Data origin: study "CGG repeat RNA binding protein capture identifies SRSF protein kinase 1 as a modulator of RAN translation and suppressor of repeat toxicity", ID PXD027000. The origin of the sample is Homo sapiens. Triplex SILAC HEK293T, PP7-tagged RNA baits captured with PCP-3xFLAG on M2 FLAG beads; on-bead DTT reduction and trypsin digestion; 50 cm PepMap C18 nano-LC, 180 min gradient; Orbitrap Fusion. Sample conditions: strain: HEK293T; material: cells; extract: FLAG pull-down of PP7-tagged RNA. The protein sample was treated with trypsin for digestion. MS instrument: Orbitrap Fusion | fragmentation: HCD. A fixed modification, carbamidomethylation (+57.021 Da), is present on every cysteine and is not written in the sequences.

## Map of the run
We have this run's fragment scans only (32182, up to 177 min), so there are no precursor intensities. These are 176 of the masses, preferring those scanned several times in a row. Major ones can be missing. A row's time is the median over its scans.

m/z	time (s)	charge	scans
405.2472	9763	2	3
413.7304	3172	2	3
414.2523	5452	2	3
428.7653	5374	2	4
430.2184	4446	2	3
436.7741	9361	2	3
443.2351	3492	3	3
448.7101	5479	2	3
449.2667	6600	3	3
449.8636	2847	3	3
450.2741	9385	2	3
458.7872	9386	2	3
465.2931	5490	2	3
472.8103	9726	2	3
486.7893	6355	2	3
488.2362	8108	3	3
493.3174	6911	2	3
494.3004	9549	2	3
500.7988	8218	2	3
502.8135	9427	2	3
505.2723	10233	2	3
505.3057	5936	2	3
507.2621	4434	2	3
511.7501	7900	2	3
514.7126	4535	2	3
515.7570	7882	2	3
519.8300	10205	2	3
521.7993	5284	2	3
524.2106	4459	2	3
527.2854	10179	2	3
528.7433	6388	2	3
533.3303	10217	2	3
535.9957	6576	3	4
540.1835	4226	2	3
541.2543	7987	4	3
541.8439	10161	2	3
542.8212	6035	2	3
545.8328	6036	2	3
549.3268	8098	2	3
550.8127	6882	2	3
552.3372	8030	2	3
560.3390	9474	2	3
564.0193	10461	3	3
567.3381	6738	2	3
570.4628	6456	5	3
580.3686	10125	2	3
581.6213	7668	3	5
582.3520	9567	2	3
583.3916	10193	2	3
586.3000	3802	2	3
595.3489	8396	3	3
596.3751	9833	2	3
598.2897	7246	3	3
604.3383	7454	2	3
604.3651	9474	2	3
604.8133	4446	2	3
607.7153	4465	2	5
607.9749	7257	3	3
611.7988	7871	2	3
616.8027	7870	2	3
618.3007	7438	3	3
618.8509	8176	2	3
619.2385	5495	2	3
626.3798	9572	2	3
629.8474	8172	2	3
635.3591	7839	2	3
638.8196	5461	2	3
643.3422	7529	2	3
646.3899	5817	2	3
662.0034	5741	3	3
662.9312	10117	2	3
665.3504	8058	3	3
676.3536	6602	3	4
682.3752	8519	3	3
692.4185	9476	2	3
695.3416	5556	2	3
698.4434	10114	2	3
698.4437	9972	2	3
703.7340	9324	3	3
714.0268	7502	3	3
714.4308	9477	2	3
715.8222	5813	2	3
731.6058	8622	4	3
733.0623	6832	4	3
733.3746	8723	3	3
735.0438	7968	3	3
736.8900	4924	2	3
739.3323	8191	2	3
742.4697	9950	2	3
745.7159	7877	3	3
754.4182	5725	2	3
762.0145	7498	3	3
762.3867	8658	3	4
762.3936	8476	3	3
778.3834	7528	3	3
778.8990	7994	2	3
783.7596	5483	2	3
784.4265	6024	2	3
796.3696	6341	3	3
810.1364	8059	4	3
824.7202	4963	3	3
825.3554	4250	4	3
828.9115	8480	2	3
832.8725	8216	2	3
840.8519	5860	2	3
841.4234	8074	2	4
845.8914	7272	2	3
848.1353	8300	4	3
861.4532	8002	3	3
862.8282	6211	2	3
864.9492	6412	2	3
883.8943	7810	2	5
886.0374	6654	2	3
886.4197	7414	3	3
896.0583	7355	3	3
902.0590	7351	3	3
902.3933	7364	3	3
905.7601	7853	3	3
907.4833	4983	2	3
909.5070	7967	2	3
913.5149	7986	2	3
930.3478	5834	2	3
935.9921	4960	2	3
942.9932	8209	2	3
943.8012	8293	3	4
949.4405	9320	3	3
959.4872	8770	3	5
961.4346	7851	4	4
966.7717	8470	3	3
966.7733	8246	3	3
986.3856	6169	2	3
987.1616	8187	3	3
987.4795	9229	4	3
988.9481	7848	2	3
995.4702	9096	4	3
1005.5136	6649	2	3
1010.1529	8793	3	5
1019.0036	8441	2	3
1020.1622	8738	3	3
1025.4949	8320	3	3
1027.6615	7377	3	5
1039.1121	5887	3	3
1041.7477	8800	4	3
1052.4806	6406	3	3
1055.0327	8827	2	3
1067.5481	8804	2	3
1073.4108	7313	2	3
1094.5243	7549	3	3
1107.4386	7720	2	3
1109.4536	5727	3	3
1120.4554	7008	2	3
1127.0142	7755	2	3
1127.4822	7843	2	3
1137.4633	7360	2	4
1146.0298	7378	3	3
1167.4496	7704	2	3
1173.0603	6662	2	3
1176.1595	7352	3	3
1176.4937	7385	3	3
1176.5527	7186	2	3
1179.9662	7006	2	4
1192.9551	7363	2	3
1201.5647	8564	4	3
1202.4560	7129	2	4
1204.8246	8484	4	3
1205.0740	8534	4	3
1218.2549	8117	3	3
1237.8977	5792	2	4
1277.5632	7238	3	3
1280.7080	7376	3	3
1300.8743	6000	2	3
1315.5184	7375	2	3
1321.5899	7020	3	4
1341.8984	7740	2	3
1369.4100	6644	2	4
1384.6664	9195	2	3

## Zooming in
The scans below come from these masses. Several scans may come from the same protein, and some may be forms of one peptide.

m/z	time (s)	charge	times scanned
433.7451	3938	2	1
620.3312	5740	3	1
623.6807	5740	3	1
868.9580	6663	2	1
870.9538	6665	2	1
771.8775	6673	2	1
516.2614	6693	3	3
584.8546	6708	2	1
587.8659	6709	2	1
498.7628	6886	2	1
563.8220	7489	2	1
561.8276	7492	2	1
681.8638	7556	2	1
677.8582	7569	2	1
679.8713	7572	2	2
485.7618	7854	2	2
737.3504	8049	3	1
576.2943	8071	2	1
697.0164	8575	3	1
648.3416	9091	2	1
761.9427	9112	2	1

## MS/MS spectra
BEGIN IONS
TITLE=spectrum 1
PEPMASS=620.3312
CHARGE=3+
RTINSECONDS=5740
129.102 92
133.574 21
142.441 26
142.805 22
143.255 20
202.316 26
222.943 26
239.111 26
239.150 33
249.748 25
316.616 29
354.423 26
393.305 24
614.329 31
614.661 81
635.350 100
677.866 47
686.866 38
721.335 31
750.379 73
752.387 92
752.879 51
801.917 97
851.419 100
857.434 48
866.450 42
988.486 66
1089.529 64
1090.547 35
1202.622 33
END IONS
Peak identities: {"y(7)+": 851.419, "y(5)+": 635.350, "y(14)++": 801.917, "y(13)++": 752.387, "p-NH3+++": 614.661, "y(6)+": 750.379, "y(8)+": 988.486, "y(9)+": 1089.529, "y(15)-NH3++": 857.434, "y(12)-H2O++": 677.866, "y(12)++": 686.866, "b(2)-H2O+": 239.150, "y(10)+": 1202.622, "p-H2O+++": 614.329}
ID: KQVMGLITHTDSPYIR
Estimated confidence: 0.99
Alternative assignments: none
Source protein: Pre-mRNA-splicing factor 38B (PRPF38B, Q5VTL8)

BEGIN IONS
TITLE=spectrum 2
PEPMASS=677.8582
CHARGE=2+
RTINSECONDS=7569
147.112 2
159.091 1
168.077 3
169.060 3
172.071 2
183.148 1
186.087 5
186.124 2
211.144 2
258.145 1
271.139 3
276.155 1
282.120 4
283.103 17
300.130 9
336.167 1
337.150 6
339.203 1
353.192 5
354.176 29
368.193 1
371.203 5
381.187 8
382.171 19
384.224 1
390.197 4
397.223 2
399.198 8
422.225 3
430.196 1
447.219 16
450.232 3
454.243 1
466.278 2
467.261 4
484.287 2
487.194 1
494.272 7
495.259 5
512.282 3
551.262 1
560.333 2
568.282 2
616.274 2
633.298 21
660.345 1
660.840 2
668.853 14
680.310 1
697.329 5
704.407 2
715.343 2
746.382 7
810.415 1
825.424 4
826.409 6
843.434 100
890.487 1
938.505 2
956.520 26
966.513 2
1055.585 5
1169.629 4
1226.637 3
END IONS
Peak identities: {"y(7)+": 843.434, "y(8)+": 956.520, "y(5)+": 633.298, "b(4)-NH3+": 382.171, "b(3)-NH3+": 283.103, "y(4)+": 447.219, "p-H2O++": 668.853, "b(3)+": 300.130, "b(4)-H2O+": 381.187, "b(4)+": 399.198, "b(5)-H2O+": 494.272, "y(6)+": 746.382, "y(7)-NH3+": 826.409, "y(9)+": 1055.585, "internal PLWGNE": 697.329, "b(2)+": 186.087, "a(4)+": 371.203, "b(5)-NH3+": 495.259, "y(10)+": 1169.629, "y(7)-H2O+": 825.424, "b(3)-H2O+": 282.120, "y(3)+": 390.197, "b(2)-NH3+": 169.060, "b(5)+": 512.282, "y(7)++": 422.225, "b(2)-H2O+": 168.077, "internal GNV": 271.139, "a(5)+": 484.287, "b(7)-H2O+": 704.407, "internal GN": 172.071, "internal LP": 211.144, "y(5)-NH3+": 616.274, "y(1)+": 147.112, "internal PLW": 397.223, "y(8)-H2O+": 938.505, "internal PLWG": 454.243, "immonium W": 159.091, "internal GNVL": 384.224, "y(2)-H2O+": 258.145, "internal LP-CO": 183.148, "y(2)+": 276.155, "internal WGNE": 487.194, "y(4)-NH3+": 430.196, "b(8)-H2O+": 890.487}
ID: QGNVLPLWGNEK
Estimated confidence: 0.99
Alternative assignments: none
Source protein: Pre-mRNA-splicing factor 38B (PRPF38B, Q5VTL8)

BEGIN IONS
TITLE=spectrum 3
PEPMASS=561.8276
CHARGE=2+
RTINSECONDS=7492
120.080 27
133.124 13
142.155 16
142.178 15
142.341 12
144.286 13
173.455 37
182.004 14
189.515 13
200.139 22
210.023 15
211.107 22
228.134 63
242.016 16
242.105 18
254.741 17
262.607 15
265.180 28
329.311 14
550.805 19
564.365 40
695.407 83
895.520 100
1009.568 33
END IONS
Peak identities: {"y(8)+": 895.520, "y(6)+": 695.407, "b(2)+": 228.134, "y(5)+": 564.365, "y(9)+": 1009.568, "y(2)+": 265.180, "b(2)-NH3+": 211.107, "a(2)+": 200.139}
ID: LNSLMSLVNK(+4)
Estimated confidence: 0.99
Alternative assignments: none
Source protein: 26S proteasome non-ATPase regulatory subunit 12 (PSMD12, O00232)

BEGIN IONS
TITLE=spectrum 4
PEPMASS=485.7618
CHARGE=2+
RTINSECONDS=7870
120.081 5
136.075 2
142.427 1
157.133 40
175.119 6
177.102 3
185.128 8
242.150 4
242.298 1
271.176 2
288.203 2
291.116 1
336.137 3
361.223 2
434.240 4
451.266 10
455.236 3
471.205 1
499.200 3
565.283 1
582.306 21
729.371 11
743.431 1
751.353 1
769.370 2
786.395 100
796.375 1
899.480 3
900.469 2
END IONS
Peak identities: {"y(6)+": 786.395, "a(2)+": 157.133, "y(4)+": 582.306, "y(5)+": 729.371, "y(3)+": 451.266, "b(2)+": 185.128, "y(1)+": 175.119, "immonium F": 120.081, "b(3)+": 242.150, "y(3)-NH3+": 434.240, "internal GFM": 336.137, "internal GFMY": 499.200, "y(7)+": 899.480, "y(6)-NH3+": 769.370, "y(2)+": 288.203, "y(2)-NH3+": 271.176, "immonium Y": 136.075, "y(4)-NH3+": 565.283}
ID: ALGFMYIR
Estimated confidence: 0.99
Alternative assignments: none
Source protein: Pre-mRNA-splicing factor 38B (PRPF38B, Q5VTL8)

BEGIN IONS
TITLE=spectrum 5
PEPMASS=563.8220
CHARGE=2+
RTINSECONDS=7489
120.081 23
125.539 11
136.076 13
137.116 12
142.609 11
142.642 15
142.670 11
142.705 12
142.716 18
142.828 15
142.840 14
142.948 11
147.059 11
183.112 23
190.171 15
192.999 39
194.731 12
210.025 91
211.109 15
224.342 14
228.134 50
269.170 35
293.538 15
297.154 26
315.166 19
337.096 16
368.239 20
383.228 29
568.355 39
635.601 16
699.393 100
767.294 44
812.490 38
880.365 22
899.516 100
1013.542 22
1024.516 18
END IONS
Relative to scan 3, this peptide measures about 3.99 Da heavier. Shared peaks include that scan's b(2)+. Moved by the same mass: that scan's y(2)+ to 269.170, y(5)+ to 568.355, y(6)+ to 699.393, y(8)+ to 899.516, y(9)+ to 1013.542.
Peak identities: {"y(8)+": 899.516, "y(6)+": 699.393, "b(2)+": 228.134, "y(5)+": 568.355, "y(7)+": 812.490, "y(2)+": 269.170, "b(3)-H2O+": 297.154, "y(9)+": 1013.542, "y(3)+": 368.239, "b(3)+": 315.166, "b(2)-NH3+": 211.109, "y(1)-H2O+": 137.116}
ID: LNSLMSLVNK(+8)
Estimated confidence: 0.99
Alternative assignments: none
Source protein: 26S proteasome non-ATPase regulatory subunit 12 (PSMD12, O00232)

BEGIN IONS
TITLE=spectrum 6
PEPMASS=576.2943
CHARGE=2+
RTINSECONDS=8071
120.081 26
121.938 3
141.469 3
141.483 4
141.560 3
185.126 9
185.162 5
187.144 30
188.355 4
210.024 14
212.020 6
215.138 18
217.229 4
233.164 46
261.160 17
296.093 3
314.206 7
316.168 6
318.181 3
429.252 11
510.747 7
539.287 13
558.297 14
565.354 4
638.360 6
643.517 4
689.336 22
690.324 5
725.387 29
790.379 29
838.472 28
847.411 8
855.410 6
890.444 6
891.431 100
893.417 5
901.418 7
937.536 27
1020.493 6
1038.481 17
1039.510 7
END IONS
Peak identities: {"y(7)+": 891.431, "a(2)+": 233.164, "y(6)+": 790.379, "immonium F": 120.081, "y(5)+": 689.336, "b(2)+": 261.160, "y(4)+": 558.297, "y(3)+": 429.252, "y(1)+": 185.126, "y(8)-H2O++": 510.747, "y(8)-H2O+": 1020.493, "y(2)+": 316.168}
ID: LFTTMELMR(+10)
Estimated confidence: 0.99
Alternative assignments: none
Source protein: 26S proteasome non-ATPase regulatory subunit 12 (PSMD12, O00232)

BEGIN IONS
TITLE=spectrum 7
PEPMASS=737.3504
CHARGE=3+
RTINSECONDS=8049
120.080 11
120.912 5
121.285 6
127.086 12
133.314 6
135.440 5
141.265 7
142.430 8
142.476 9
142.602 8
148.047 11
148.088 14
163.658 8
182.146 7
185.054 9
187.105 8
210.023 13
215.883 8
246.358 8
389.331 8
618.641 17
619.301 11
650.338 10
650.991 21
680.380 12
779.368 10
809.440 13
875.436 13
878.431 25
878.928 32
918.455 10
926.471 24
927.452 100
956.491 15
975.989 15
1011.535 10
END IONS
Peak identities: {"y(16)++": 927.452, "y(15)++": 878.928, "y(17)+++": 650.991, "y(17)++": 975.989, "y(7)+": 956.491, "y(6)+": 809.440, "y(5)+": 680.380, "immonium F": 120.080, "y(16)-H2O++": 918.455, "b(2)-H2O+": 185.054}
ID: DSGPPPSTVSEAEFEDIMK(+8)R(+10)
Estimated confidence: 0.90
Alternative assignments: none
Source protein: Cleavage and polyadenylation specificity factor subunit 7 (CPSF7, Q8N684)

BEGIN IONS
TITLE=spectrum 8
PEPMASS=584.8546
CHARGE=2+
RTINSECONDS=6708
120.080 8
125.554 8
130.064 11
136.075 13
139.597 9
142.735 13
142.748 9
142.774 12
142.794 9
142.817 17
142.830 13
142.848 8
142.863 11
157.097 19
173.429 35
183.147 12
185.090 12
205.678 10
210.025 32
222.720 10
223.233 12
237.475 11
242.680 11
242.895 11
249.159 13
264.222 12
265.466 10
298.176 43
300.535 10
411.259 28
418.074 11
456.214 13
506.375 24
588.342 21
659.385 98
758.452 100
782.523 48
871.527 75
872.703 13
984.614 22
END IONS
Peak identities: {"y(8)+": 758.452, "y(7)+": 659.385, "y(9)+": 871.527, "b(3)+": 298.176, "b(4)+": 411.259, "y(10)+": 984.614, "y(6)+": 588.342, "a(2)+": 157.097, "b(2)+": 185.090}
ID: SPILVATAVAAR
Estimated confidence: 0.90
Alternative assignments: none
Source protein: ATP-dependent RNA helicase DDX3X (DDX3X, O00571) (or a close relative)

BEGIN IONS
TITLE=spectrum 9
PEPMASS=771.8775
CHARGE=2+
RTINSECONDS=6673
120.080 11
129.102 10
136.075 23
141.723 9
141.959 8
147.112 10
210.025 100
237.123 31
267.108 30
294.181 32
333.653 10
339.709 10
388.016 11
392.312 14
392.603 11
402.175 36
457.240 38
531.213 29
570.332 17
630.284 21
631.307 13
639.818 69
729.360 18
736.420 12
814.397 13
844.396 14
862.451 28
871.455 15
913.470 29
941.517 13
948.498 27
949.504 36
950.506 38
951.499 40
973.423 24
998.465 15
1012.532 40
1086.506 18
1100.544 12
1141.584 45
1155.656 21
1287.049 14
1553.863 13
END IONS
Peak identities: {"y(10)++": 639.818, "y(9)+": 1141.584, "y(8)+": 1012.532, "y(3)+": 457.240, "b(3)+": 402.175, "y(2)+": 294.181, "a(2)+": 237.123, "internal HE": 267.108, "b(4)+": 531.213, "y(7)+": 913.470, "b(8)+": 973.423, "immonium Y": 136.075, "b(5)+": 630.284, "b(9)+": 1086.506, "b(6)+": 729.360, "y(4)+": 570.332, "y(6)+": 814.397, "y(10)-NH3++": 631.307, "immonium F": 120.080, "y(1)+": 147.112, "y(1)-H2O+": 129.102}
ID: TYHEVVDEIYFK
Estimated confidence: 0.99
Alternative assignments: none
Source protein: Pre-mRNA-splicing factor 38B (PRPF38B, Q5VTL8)

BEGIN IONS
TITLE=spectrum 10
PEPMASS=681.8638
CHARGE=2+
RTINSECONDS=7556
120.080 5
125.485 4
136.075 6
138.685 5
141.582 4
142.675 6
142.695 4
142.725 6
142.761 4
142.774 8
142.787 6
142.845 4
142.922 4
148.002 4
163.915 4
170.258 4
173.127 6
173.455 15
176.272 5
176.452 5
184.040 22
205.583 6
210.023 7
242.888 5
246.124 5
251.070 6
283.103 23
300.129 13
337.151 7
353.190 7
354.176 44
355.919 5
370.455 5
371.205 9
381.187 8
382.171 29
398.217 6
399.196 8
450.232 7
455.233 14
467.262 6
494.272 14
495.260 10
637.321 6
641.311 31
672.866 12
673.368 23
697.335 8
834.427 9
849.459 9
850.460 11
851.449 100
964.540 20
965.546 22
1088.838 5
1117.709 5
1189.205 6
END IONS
Relative to scan 2, the neutral mass is about 8.01 Da heavier. Recurring here: scan 2's b(3)+ and b(4)+. Shifted by that mass: scan 2's y(3)+ to 398.217, y(4)+ to 455.233, y(5)+ to 641.311, y(7)+ to 851.449, y(8)+ to 964.540.
Peak identities: {"y(7)+": 851.449, "y(5)+": 641.311, "b(4)-NH3+": 382.171, "b(3)-NH3+": 283.103, "y(8)+ 13C": 965.546, "y(8)+": 964.540, "y(4)+": 455.233, "b(5)-H2O+": 494.272, "b(3)+": 300.129, "p-H2O++": 672.866, "b(5)-NH3+": 495.260, "a(4)+": 371.205, "y(7)-NH3+": 834.427, "b(4)-H2O+": 381.187, "b(4)+": 399.196, "y(3)+": 398.217}
ID: QGNVLPLWGNEK(+8)
Estimated confidence: 0.99
Alternative assignments: none
Source protein: Pre-mRNA-splicing factor 38B (PRPF38B, Q5VTL8)

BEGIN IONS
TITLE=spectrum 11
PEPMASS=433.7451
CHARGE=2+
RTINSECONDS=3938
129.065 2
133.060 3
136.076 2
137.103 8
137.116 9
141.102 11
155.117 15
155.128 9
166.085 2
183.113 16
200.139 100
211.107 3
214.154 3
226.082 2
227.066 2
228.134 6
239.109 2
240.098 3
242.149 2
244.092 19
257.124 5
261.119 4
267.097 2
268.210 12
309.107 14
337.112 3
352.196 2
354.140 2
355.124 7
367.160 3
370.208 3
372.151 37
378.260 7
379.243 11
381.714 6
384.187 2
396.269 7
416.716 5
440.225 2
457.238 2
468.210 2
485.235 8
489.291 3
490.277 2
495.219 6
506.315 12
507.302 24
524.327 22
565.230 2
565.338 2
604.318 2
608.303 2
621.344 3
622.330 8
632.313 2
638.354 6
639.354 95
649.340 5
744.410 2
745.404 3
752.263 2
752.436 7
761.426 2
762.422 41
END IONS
Peak identities: {"a(2)+": 200.139, "y(5)+": 639.354, "internal DQQ": 372.151, "y(4)-NH3+": 507.302, "y(4)+": 524.327, "internal DQ": 244.092, "y(4)-H2O+": 506.315, "y(2)+": 268.210, "y(3)-NH3+": 379.243, "y(1)-H2O+": 137.116, "y(1)+": 155.128, "y(5)-NH3+": 622.330, "internal IDQQ": 485.235, "y(3)-H2O+": 378.260, "y(3)+": 396.269, "y(6)+": 752.436, "b(2)+": 228.134, "internal QQ": 257.124, "y(5)-H2O+": 621.344, "internal QI-CO": 214.154, "internal QQI": 370.208, "b(2)-NH3+": 211.107, "internal QI": 242.149}
ID: NIDQQIK(+8)
Estimated confidence: 0.99
Alternative assignments: none
Source protein: Pre-mRNA-splicing factor 38B (PRPF38B, Q5VTL8)

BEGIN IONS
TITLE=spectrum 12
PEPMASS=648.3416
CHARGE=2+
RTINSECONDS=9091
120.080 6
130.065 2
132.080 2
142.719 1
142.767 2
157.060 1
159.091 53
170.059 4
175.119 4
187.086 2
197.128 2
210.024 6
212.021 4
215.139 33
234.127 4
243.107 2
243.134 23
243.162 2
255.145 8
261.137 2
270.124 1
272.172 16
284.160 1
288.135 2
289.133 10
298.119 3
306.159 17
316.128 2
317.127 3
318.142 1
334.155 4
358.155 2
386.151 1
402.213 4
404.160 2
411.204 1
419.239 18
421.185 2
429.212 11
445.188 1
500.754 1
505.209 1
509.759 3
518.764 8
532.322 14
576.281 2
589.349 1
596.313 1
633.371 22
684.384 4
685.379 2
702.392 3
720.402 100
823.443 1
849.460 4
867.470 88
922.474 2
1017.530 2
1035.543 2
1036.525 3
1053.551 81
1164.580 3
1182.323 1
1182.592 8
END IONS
Peak identities: {"y(6)+": 720.402, "y(7)+": 867.470, "y(8)+": 1053.551, "immonium W": 159.091, "a(2)+": 215.139, "b(2)+": 243.134, "y(5)+": 633.371, "y(3)+": 419.239, "internal WF-CO": 306.159, "y(2)+": 272.172, "y(4)+": 532.322, "b(3)+": 429.212, "y(8)-NH3++": 518.764, "y(9)+": 1182.592, "y(2)-NH3+": 255.145, "immonium F": 120.080, "internal WF": 334.155, "y(3)-NH3+": 402.213, "y(1)+": 175.119, "y(7)-H2O+": 849.460, "y(6)-H2O+": 702.392, "y(8)-NH3+": 1036.525, "y(9)-H2O+": 1164.580, "internal EW-H2O": 298.119, "internal EW-CO": 288.135, "internal EW": 316.128, "internal WFS": 421.185, "y(8)-H2O+": 1035.543, "b(4)+": 576.281, "b(3)-H2O+": 411.204}
ID: LEWFSTLFPR
Estimated confidence: 0.99
Alternative assignments: none
Source protein: Pre-mRNA-splicing factor 38B (PRPF38B, Q5VTL8)

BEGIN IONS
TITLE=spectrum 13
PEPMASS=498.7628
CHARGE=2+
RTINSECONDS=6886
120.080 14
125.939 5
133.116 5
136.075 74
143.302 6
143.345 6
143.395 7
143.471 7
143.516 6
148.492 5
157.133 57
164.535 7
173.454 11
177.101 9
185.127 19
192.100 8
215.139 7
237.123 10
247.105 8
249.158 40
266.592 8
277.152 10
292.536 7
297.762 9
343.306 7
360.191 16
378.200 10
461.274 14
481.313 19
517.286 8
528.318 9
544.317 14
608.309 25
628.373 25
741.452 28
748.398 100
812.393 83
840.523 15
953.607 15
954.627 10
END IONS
Peak identities: {"y(6)-CH4SO+": 748.398, "b(7)+": 812.393, "immonium Y": 136.075, "a(2)+": 157.133, "y(4)+": 608.309, "b(2)+": 185.127, "immonium F": 120.080, "y(3)+": 461.274, "y(5)++": 378.200}
ID: ALGFM(ox)YIR(+10)
Estimated confidence: 0.99
Alternative assignments: none
Source protein: Pre-mRNA-splicing factor 38B (PRPF38B, Q5VTL8)

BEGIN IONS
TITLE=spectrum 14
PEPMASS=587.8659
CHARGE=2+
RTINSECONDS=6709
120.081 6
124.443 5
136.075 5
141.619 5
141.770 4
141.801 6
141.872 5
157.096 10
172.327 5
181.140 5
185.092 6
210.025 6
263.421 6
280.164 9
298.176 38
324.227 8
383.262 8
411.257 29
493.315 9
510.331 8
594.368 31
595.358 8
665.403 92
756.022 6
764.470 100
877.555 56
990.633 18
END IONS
Relative to scan 8, the neutral mass is about 6.02 Da heavier. The peaks in common include scan 8's b(2)+, b(3)+ and b(4)+. Shifted by that mass: that scan's y(6)+ to 594.368, y(7)+ to 665.403, y(8)+ to 764.470, y(9)+ to 877.555, y(10)+ to 990.633.
Peak identities: {"y(8)+": 764.470, "y(7)+": 665.403, "y(9)+": 877.555, "b(3)+": 298.176, "y(6)+": 594.368, "b(4)+": 411.257, "y(10)+": 990.633, "a(2)+": 157.096, "y(5)+": 493.315, "b(3)-H2O+": 280.164, "a(4)+": 383.262, "internal PIL": 324.227, "b(5)+": 510.331, "b(2)+": 185.092, "y(1)+": 181.140}
ID: SPILVATAVAAR(+6)
Estimated confidence: 0.99
Alternative assignments: none
Source protein: ATP-dependent RNA helicase DDX3X (DDX3X, O00571) (or a close relative)

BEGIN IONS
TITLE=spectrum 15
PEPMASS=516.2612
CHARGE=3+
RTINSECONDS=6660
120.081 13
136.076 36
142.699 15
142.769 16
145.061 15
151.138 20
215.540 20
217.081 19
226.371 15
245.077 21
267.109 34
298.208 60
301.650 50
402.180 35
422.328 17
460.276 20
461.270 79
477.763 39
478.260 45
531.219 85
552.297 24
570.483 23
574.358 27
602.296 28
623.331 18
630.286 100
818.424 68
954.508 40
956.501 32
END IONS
Relative to scan 9, this peptide measures about 4.02 Da heavier. Recurring here: that scan's b(3)+, b(4)+ and b(5)+. Shifted by that mass: that scan's y(1)+ to 151.138, y(2)+ to 298.208, y(3)+ to 461.270, y(4)+ to 574.358, y(6)+ to 818.424.
Peak identities: {"b(5)+": 630.286, "b(4)+": 531.219, "y(3)+": 461.270, "y(6)+": 818.424, "y(2)+": 298.208, "immonium Y": 136.076, "b(3)+": 402.180, "internal HE": 267.109, "a(5)+": 602.296, "y(4)+": 574.358, "internal DE": 245.077, "y(1)+": 151.138, "internal DE-CO": 217.081, "immonium F": 120.081}
ID: TYHEVVDEIYFK(+4)
Estimated confidence: 0.99
Alternative assignments: none
Source protein: Pre-mRNA-splicing factor 38B (PRPF38B, Q5VTL8)

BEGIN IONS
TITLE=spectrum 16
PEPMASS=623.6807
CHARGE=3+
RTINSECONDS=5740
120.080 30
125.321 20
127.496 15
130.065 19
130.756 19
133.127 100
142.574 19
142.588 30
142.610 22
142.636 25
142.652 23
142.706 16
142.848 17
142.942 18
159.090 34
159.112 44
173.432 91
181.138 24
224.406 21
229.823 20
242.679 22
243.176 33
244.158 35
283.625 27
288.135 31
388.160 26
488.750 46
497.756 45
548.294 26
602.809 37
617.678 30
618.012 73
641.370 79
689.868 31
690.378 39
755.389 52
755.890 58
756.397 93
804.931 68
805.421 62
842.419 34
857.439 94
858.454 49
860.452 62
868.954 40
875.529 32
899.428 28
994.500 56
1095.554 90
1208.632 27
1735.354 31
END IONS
Peak identities: {"y(7)+": 857.439, "y(6)+": 756.397, "y(9)+": 1095.554, "y(5)+": 641.370, "p-NH3+++": 618.012, "y(14)++": 804.931, "y(15)-NH3++": 860.452, "y(13)++ 13C": 755.890, "y(8)+": 994.500, "y(13)++": 755.389, "y(8)-H2O++": 488.750, "y(8)++": 497.756, "y(15)++": 868.954, "b(2)-NH3+": 244.158, "b(2)-H2O+": 243.176, "b(8)+": 875.529, "y(12)++": 689.868, "internal VMG": 288.135, "p-H2O+++": 617.678, "y(10)+": 1208.632, "y(1)+": 181.138}
ID: K(+4)QVMGLITHTDSPYIR(+6)
Estimated confidence: 0.99
Alternative assignments: none
Source protein: Pre-mRNA-splicing factor 38B (PRPF38B, Q5VTL8)

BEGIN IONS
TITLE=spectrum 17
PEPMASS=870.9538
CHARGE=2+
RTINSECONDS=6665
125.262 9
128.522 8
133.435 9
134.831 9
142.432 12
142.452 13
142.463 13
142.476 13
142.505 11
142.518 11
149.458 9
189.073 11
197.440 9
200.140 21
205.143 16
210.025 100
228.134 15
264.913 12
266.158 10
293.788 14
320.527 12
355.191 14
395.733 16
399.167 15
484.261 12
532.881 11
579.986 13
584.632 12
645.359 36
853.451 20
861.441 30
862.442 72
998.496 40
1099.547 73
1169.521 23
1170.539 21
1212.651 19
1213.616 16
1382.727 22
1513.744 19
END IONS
Peak identities: {"y(9)+": 1099.547, "p-NH3++": 862.442, "y(8)+": 998.496, "y(5)+": 645.359, "y(7)+": 861.441, "y(12)+": 1382.727, "a(2)+": 200.140, "y(13)+": 1513.744, "b(4)-NH3+": 399.167, "b(2)+": 228.134}
ID: QVMGLITHTDSPYIR(+10)
Estimated confidence: 0.65
Alternative assignments: another sequence or form [0.35]
Source protein: Pre-mRNA-splicing factor 38B (PRPF38B, Q5VTL8), if the peptide is right

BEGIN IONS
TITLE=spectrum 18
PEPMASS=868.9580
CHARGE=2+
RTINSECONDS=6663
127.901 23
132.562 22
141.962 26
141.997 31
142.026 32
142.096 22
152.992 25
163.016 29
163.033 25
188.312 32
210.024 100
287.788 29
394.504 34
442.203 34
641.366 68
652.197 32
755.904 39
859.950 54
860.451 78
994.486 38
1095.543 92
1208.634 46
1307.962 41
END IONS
Compared with scan 16, the neutral mass is about 132.12 Da lighter. The peaks in common include scan 16's y(5)+, y(8)+, y(9)+ and y(10)+.
Peak identities: {"y(9)+": 1095.543, "p-NH3++": 860.451, "y(5)+": 641.366, "p-H2O++": 859.950, "y(10)+": 1208.634, "y(8)+": 994.486}
ID: QVMGLITHTDSPYIR(+6)
Estimated confidence: 0.70
Alternative assignments: another sequence or form [0.30]
Source protein: Pre-mRNA-splicing factor 38B (PRPF38B, Q5VTL8), if the peptide is right

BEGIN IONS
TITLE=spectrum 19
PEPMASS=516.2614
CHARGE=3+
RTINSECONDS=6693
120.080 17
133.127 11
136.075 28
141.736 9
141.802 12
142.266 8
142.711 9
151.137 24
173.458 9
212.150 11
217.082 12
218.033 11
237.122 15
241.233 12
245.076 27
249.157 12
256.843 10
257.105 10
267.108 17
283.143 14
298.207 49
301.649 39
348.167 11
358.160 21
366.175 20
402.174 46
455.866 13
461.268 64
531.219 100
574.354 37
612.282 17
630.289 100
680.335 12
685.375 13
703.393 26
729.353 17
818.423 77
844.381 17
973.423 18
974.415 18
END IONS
Same precursor as scan 15. The peaks in common include scan 15's b(3)+, b(4)+, b(5)+, y(1)+, y(2)+, y(3)+, y(4)+ and y(6)+.
Peak identities: {"b(4)+": 531.219, "b(5)+": 630.289, "y(6)+": 818.423, "y(3)+": 461.268, "y(2)+": 298.207, "b(3)+": 402.174, "y(4)+": 574.354, "immonium Y": 136.075, "internal DE": 245.076, "y(5)+": 703.393, "y(1)+": 151.137, "internal DEI": 358.160, "internal HEV": 366.175, "b(8)+": 973.423, "b(5)-H2O+": 612.282, "b(6)+": 729.353, "b(7)+": 844.381, "immonium F": 120.080, "internal HE": 267.108, "a(2)+": 237.122, "y(5)-H2O+": 685.375, "internal DE-CO": 217.082, "internal HEV-H2O": 348.167, "y(1)-H2O+": 133.127, "b(4)-H2O++": 257.105}
ID: TYHEVVDEIYFK(+4)
Estimated confidence: 0.99
Alternative assignments: none
Source protein: Pre-mRNA-splicing factor 38B (PRPF38B, Q5VTL8)

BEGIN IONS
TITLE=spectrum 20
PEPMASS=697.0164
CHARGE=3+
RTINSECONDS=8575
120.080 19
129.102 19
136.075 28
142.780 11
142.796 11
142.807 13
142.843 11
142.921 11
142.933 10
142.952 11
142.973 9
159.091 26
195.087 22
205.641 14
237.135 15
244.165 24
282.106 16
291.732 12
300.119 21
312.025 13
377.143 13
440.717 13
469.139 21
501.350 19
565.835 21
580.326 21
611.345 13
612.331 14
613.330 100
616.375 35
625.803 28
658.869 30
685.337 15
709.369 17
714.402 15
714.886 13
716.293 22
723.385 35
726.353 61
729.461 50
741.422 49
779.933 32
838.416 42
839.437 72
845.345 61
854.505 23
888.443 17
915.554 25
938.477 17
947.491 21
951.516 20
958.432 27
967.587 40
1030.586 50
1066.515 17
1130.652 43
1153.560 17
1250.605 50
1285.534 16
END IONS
Peak identities: {"b(7)+": 839.437, "b(6)+": 726.353, "y(10)+": 1250.605, "y(6)+": 838.416, "immonium Y": 136.075, "y(10)++": 625.803, "y(4)+": 580.326, "internal PSD": 300.119, "y(7)+": 951.516, "immonium F": 120.080, "y(8)+": 1066.515, "y(9)+": 1153.560, "y(5)+": 709.369, "internal PSD-H2O": 282.106, "b(2)+": 237.135, "internal NFD": 377.143}
ID: HVINFDLPSDIEEYVHR(+6)
Estimated confidence: 0.99
Alternative assignments: none
Source protein: ATP-dependent RNA helicase DDX3X (DDX3X, O00571) (or a close relative)

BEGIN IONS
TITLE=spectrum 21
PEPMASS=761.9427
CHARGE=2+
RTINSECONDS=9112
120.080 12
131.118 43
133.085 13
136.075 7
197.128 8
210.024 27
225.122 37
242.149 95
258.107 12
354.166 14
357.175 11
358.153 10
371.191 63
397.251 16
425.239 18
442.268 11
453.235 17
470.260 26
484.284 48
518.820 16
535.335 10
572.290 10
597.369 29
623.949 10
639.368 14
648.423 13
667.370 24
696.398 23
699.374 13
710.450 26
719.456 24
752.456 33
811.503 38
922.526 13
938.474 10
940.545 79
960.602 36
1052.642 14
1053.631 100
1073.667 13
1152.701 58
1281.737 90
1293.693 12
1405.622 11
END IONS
Peak identities: {"y(9)+": 1053.631, "b(2)+": 242.149, "y(11)+": 1281.737, "y(8)+": 940.545, "b(3)+": 371.191, "y(10)+": 1152.701, "y(4)+": 484.284, "y(7)+": 811.503, "b(2)-NH3+": 225.122, "y(5)+": 597.369, "y(6)+": 710.450, "b(4)+": 470.260, "y(12)-H2O++": 696.398, "b(4)-NH3+": 453.235, "y(3)+": 397.251, "b(3)-NH3+": 354.166, "y(8)-H2O+": 922.526, "internal QE": 258.107, "a(4)+": 442.268, "internal QEV": 357.175}
ID: LQEVIETLLSLEK(+8)
Estimated confidence: 0.99
Alternative assignments: none
Source protein: 26S proteasome non-ATPase regulatory subunit 12 (PSMD12, O00232)

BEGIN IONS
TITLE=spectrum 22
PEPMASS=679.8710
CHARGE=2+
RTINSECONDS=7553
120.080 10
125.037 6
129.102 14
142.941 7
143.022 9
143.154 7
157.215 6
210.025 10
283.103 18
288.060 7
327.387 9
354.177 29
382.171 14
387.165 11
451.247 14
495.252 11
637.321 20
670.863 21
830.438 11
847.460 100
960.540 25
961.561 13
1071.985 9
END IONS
Compared with scan 2, this peptide measures about 4.03 Da heavier. Shifted by that mass: that scan's y(4)+ to 451.247, y(5)+ to 637.321, y(7)+ to 847.460, y(8)+ to 960.540.
Peak identities: {"y(7)+": 847.460, "y(8)+": 960.540, "p-H2O++": 670.863, "y(5)+": 637.321, "b(3)-NH3+": 283.103, "y(4)+": 451.247, "b(4)-NH3+": 382.171, "b(5)-NH3+": 495.252, "y(7)-NH3+": 830.438}
ID: QGNVLPLWGNEK(+4)
Estimated confidence: 0.90
Alternative assignments: none
Source protein: Pre-mRNA-splicing factor 38B (PRPF38B, Q5VTL8)

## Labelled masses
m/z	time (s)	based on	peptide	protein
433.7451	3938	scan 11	NIDQQIK(+8)	PRPF38B
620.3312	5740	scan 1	KQVMGLITHTDSPYIR	PRPF38B
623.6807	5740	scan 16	K(+4)QVMGLITHTDSPYIR(+6)	PRPF38B
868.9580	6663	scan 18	QVMGLITHTDSPYIR(+6) (uncertain)	PRPF38B, if the peptide is right
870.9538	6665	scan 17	QVMGLITHTDSPYIR(+10) (uncertain)	PRPF38B, if the peptide is right
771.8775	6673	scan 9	TYHEVVDEIYFK	PRPF38B
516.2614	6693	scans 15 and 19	TYHEVVDEIYFK(+4)	PRPF38B
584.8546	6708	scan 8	SPILVATAVAAR	DDX3X (or a close relative)
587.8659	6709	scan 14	SPILVATAVAAR(+6)	DDX3X (or a close relative)
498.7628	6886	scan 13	ALGFM(ox)YIR(+10)	PRPF38B
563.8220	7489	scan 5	LNSLMSLVNK(+8)	PSMD12
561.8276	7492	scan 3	LNSLMSLVNK(+4)	PSMD12
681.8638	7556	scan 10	QGNVLPLWGNEK(+8)	PRPF38B
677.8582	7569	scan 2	QGNVLPLWGNEK	PRPF38B
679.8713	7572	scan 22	QGNVLPLWGNEK(+4)	PRPF38B
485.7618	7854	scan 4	ALGFMYIR	PRPF38B
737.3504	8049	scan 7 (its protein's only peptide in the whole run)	DSGPPPSTVSEAEFEDIMK(+8)R(+10)	CPSF7 (rests on one peptide)
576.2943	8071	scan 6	LFTTMELMR(+10)	PSMD12
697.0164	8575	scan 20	HVINFDLPSDIEEYVHR(+6)	DDX3X (or a close relative)
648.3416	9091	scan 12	LEWFSTLFPR	PRPF38B
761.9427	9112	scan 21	LQEVIETLLSLEK(+8)	PSMD12

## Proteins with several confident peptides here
- Scans 1, 2, 4, 9, 10, 11, 12, 13, 15, 16, 19 and 22: 6 peptides of Pre-mRNA-splicing factor 38B (PRPF38B, Q5VTL8). These scans cover residues 43-54, 81-92, 143-166, 211-220 and 228-234 of its 546 residues. Scans 17 and 18 may belong here too.
- Scans 3, 5, 6 and 21: 3 peptides of 26S proteasome non-ATPase regulatory subunit 12 (PSMD12, O00232). These scans cover residues 40-52, 308-316 and 432-441 of its 456 residues.
- Scans 8, 14 and 20: 2 peptides of ATP-dependent RNA helicase DDX3X (DDX3X, O00571). These scans cover residues 492-503 and 512-528 of its 662 residues. Each could also come from a close relative.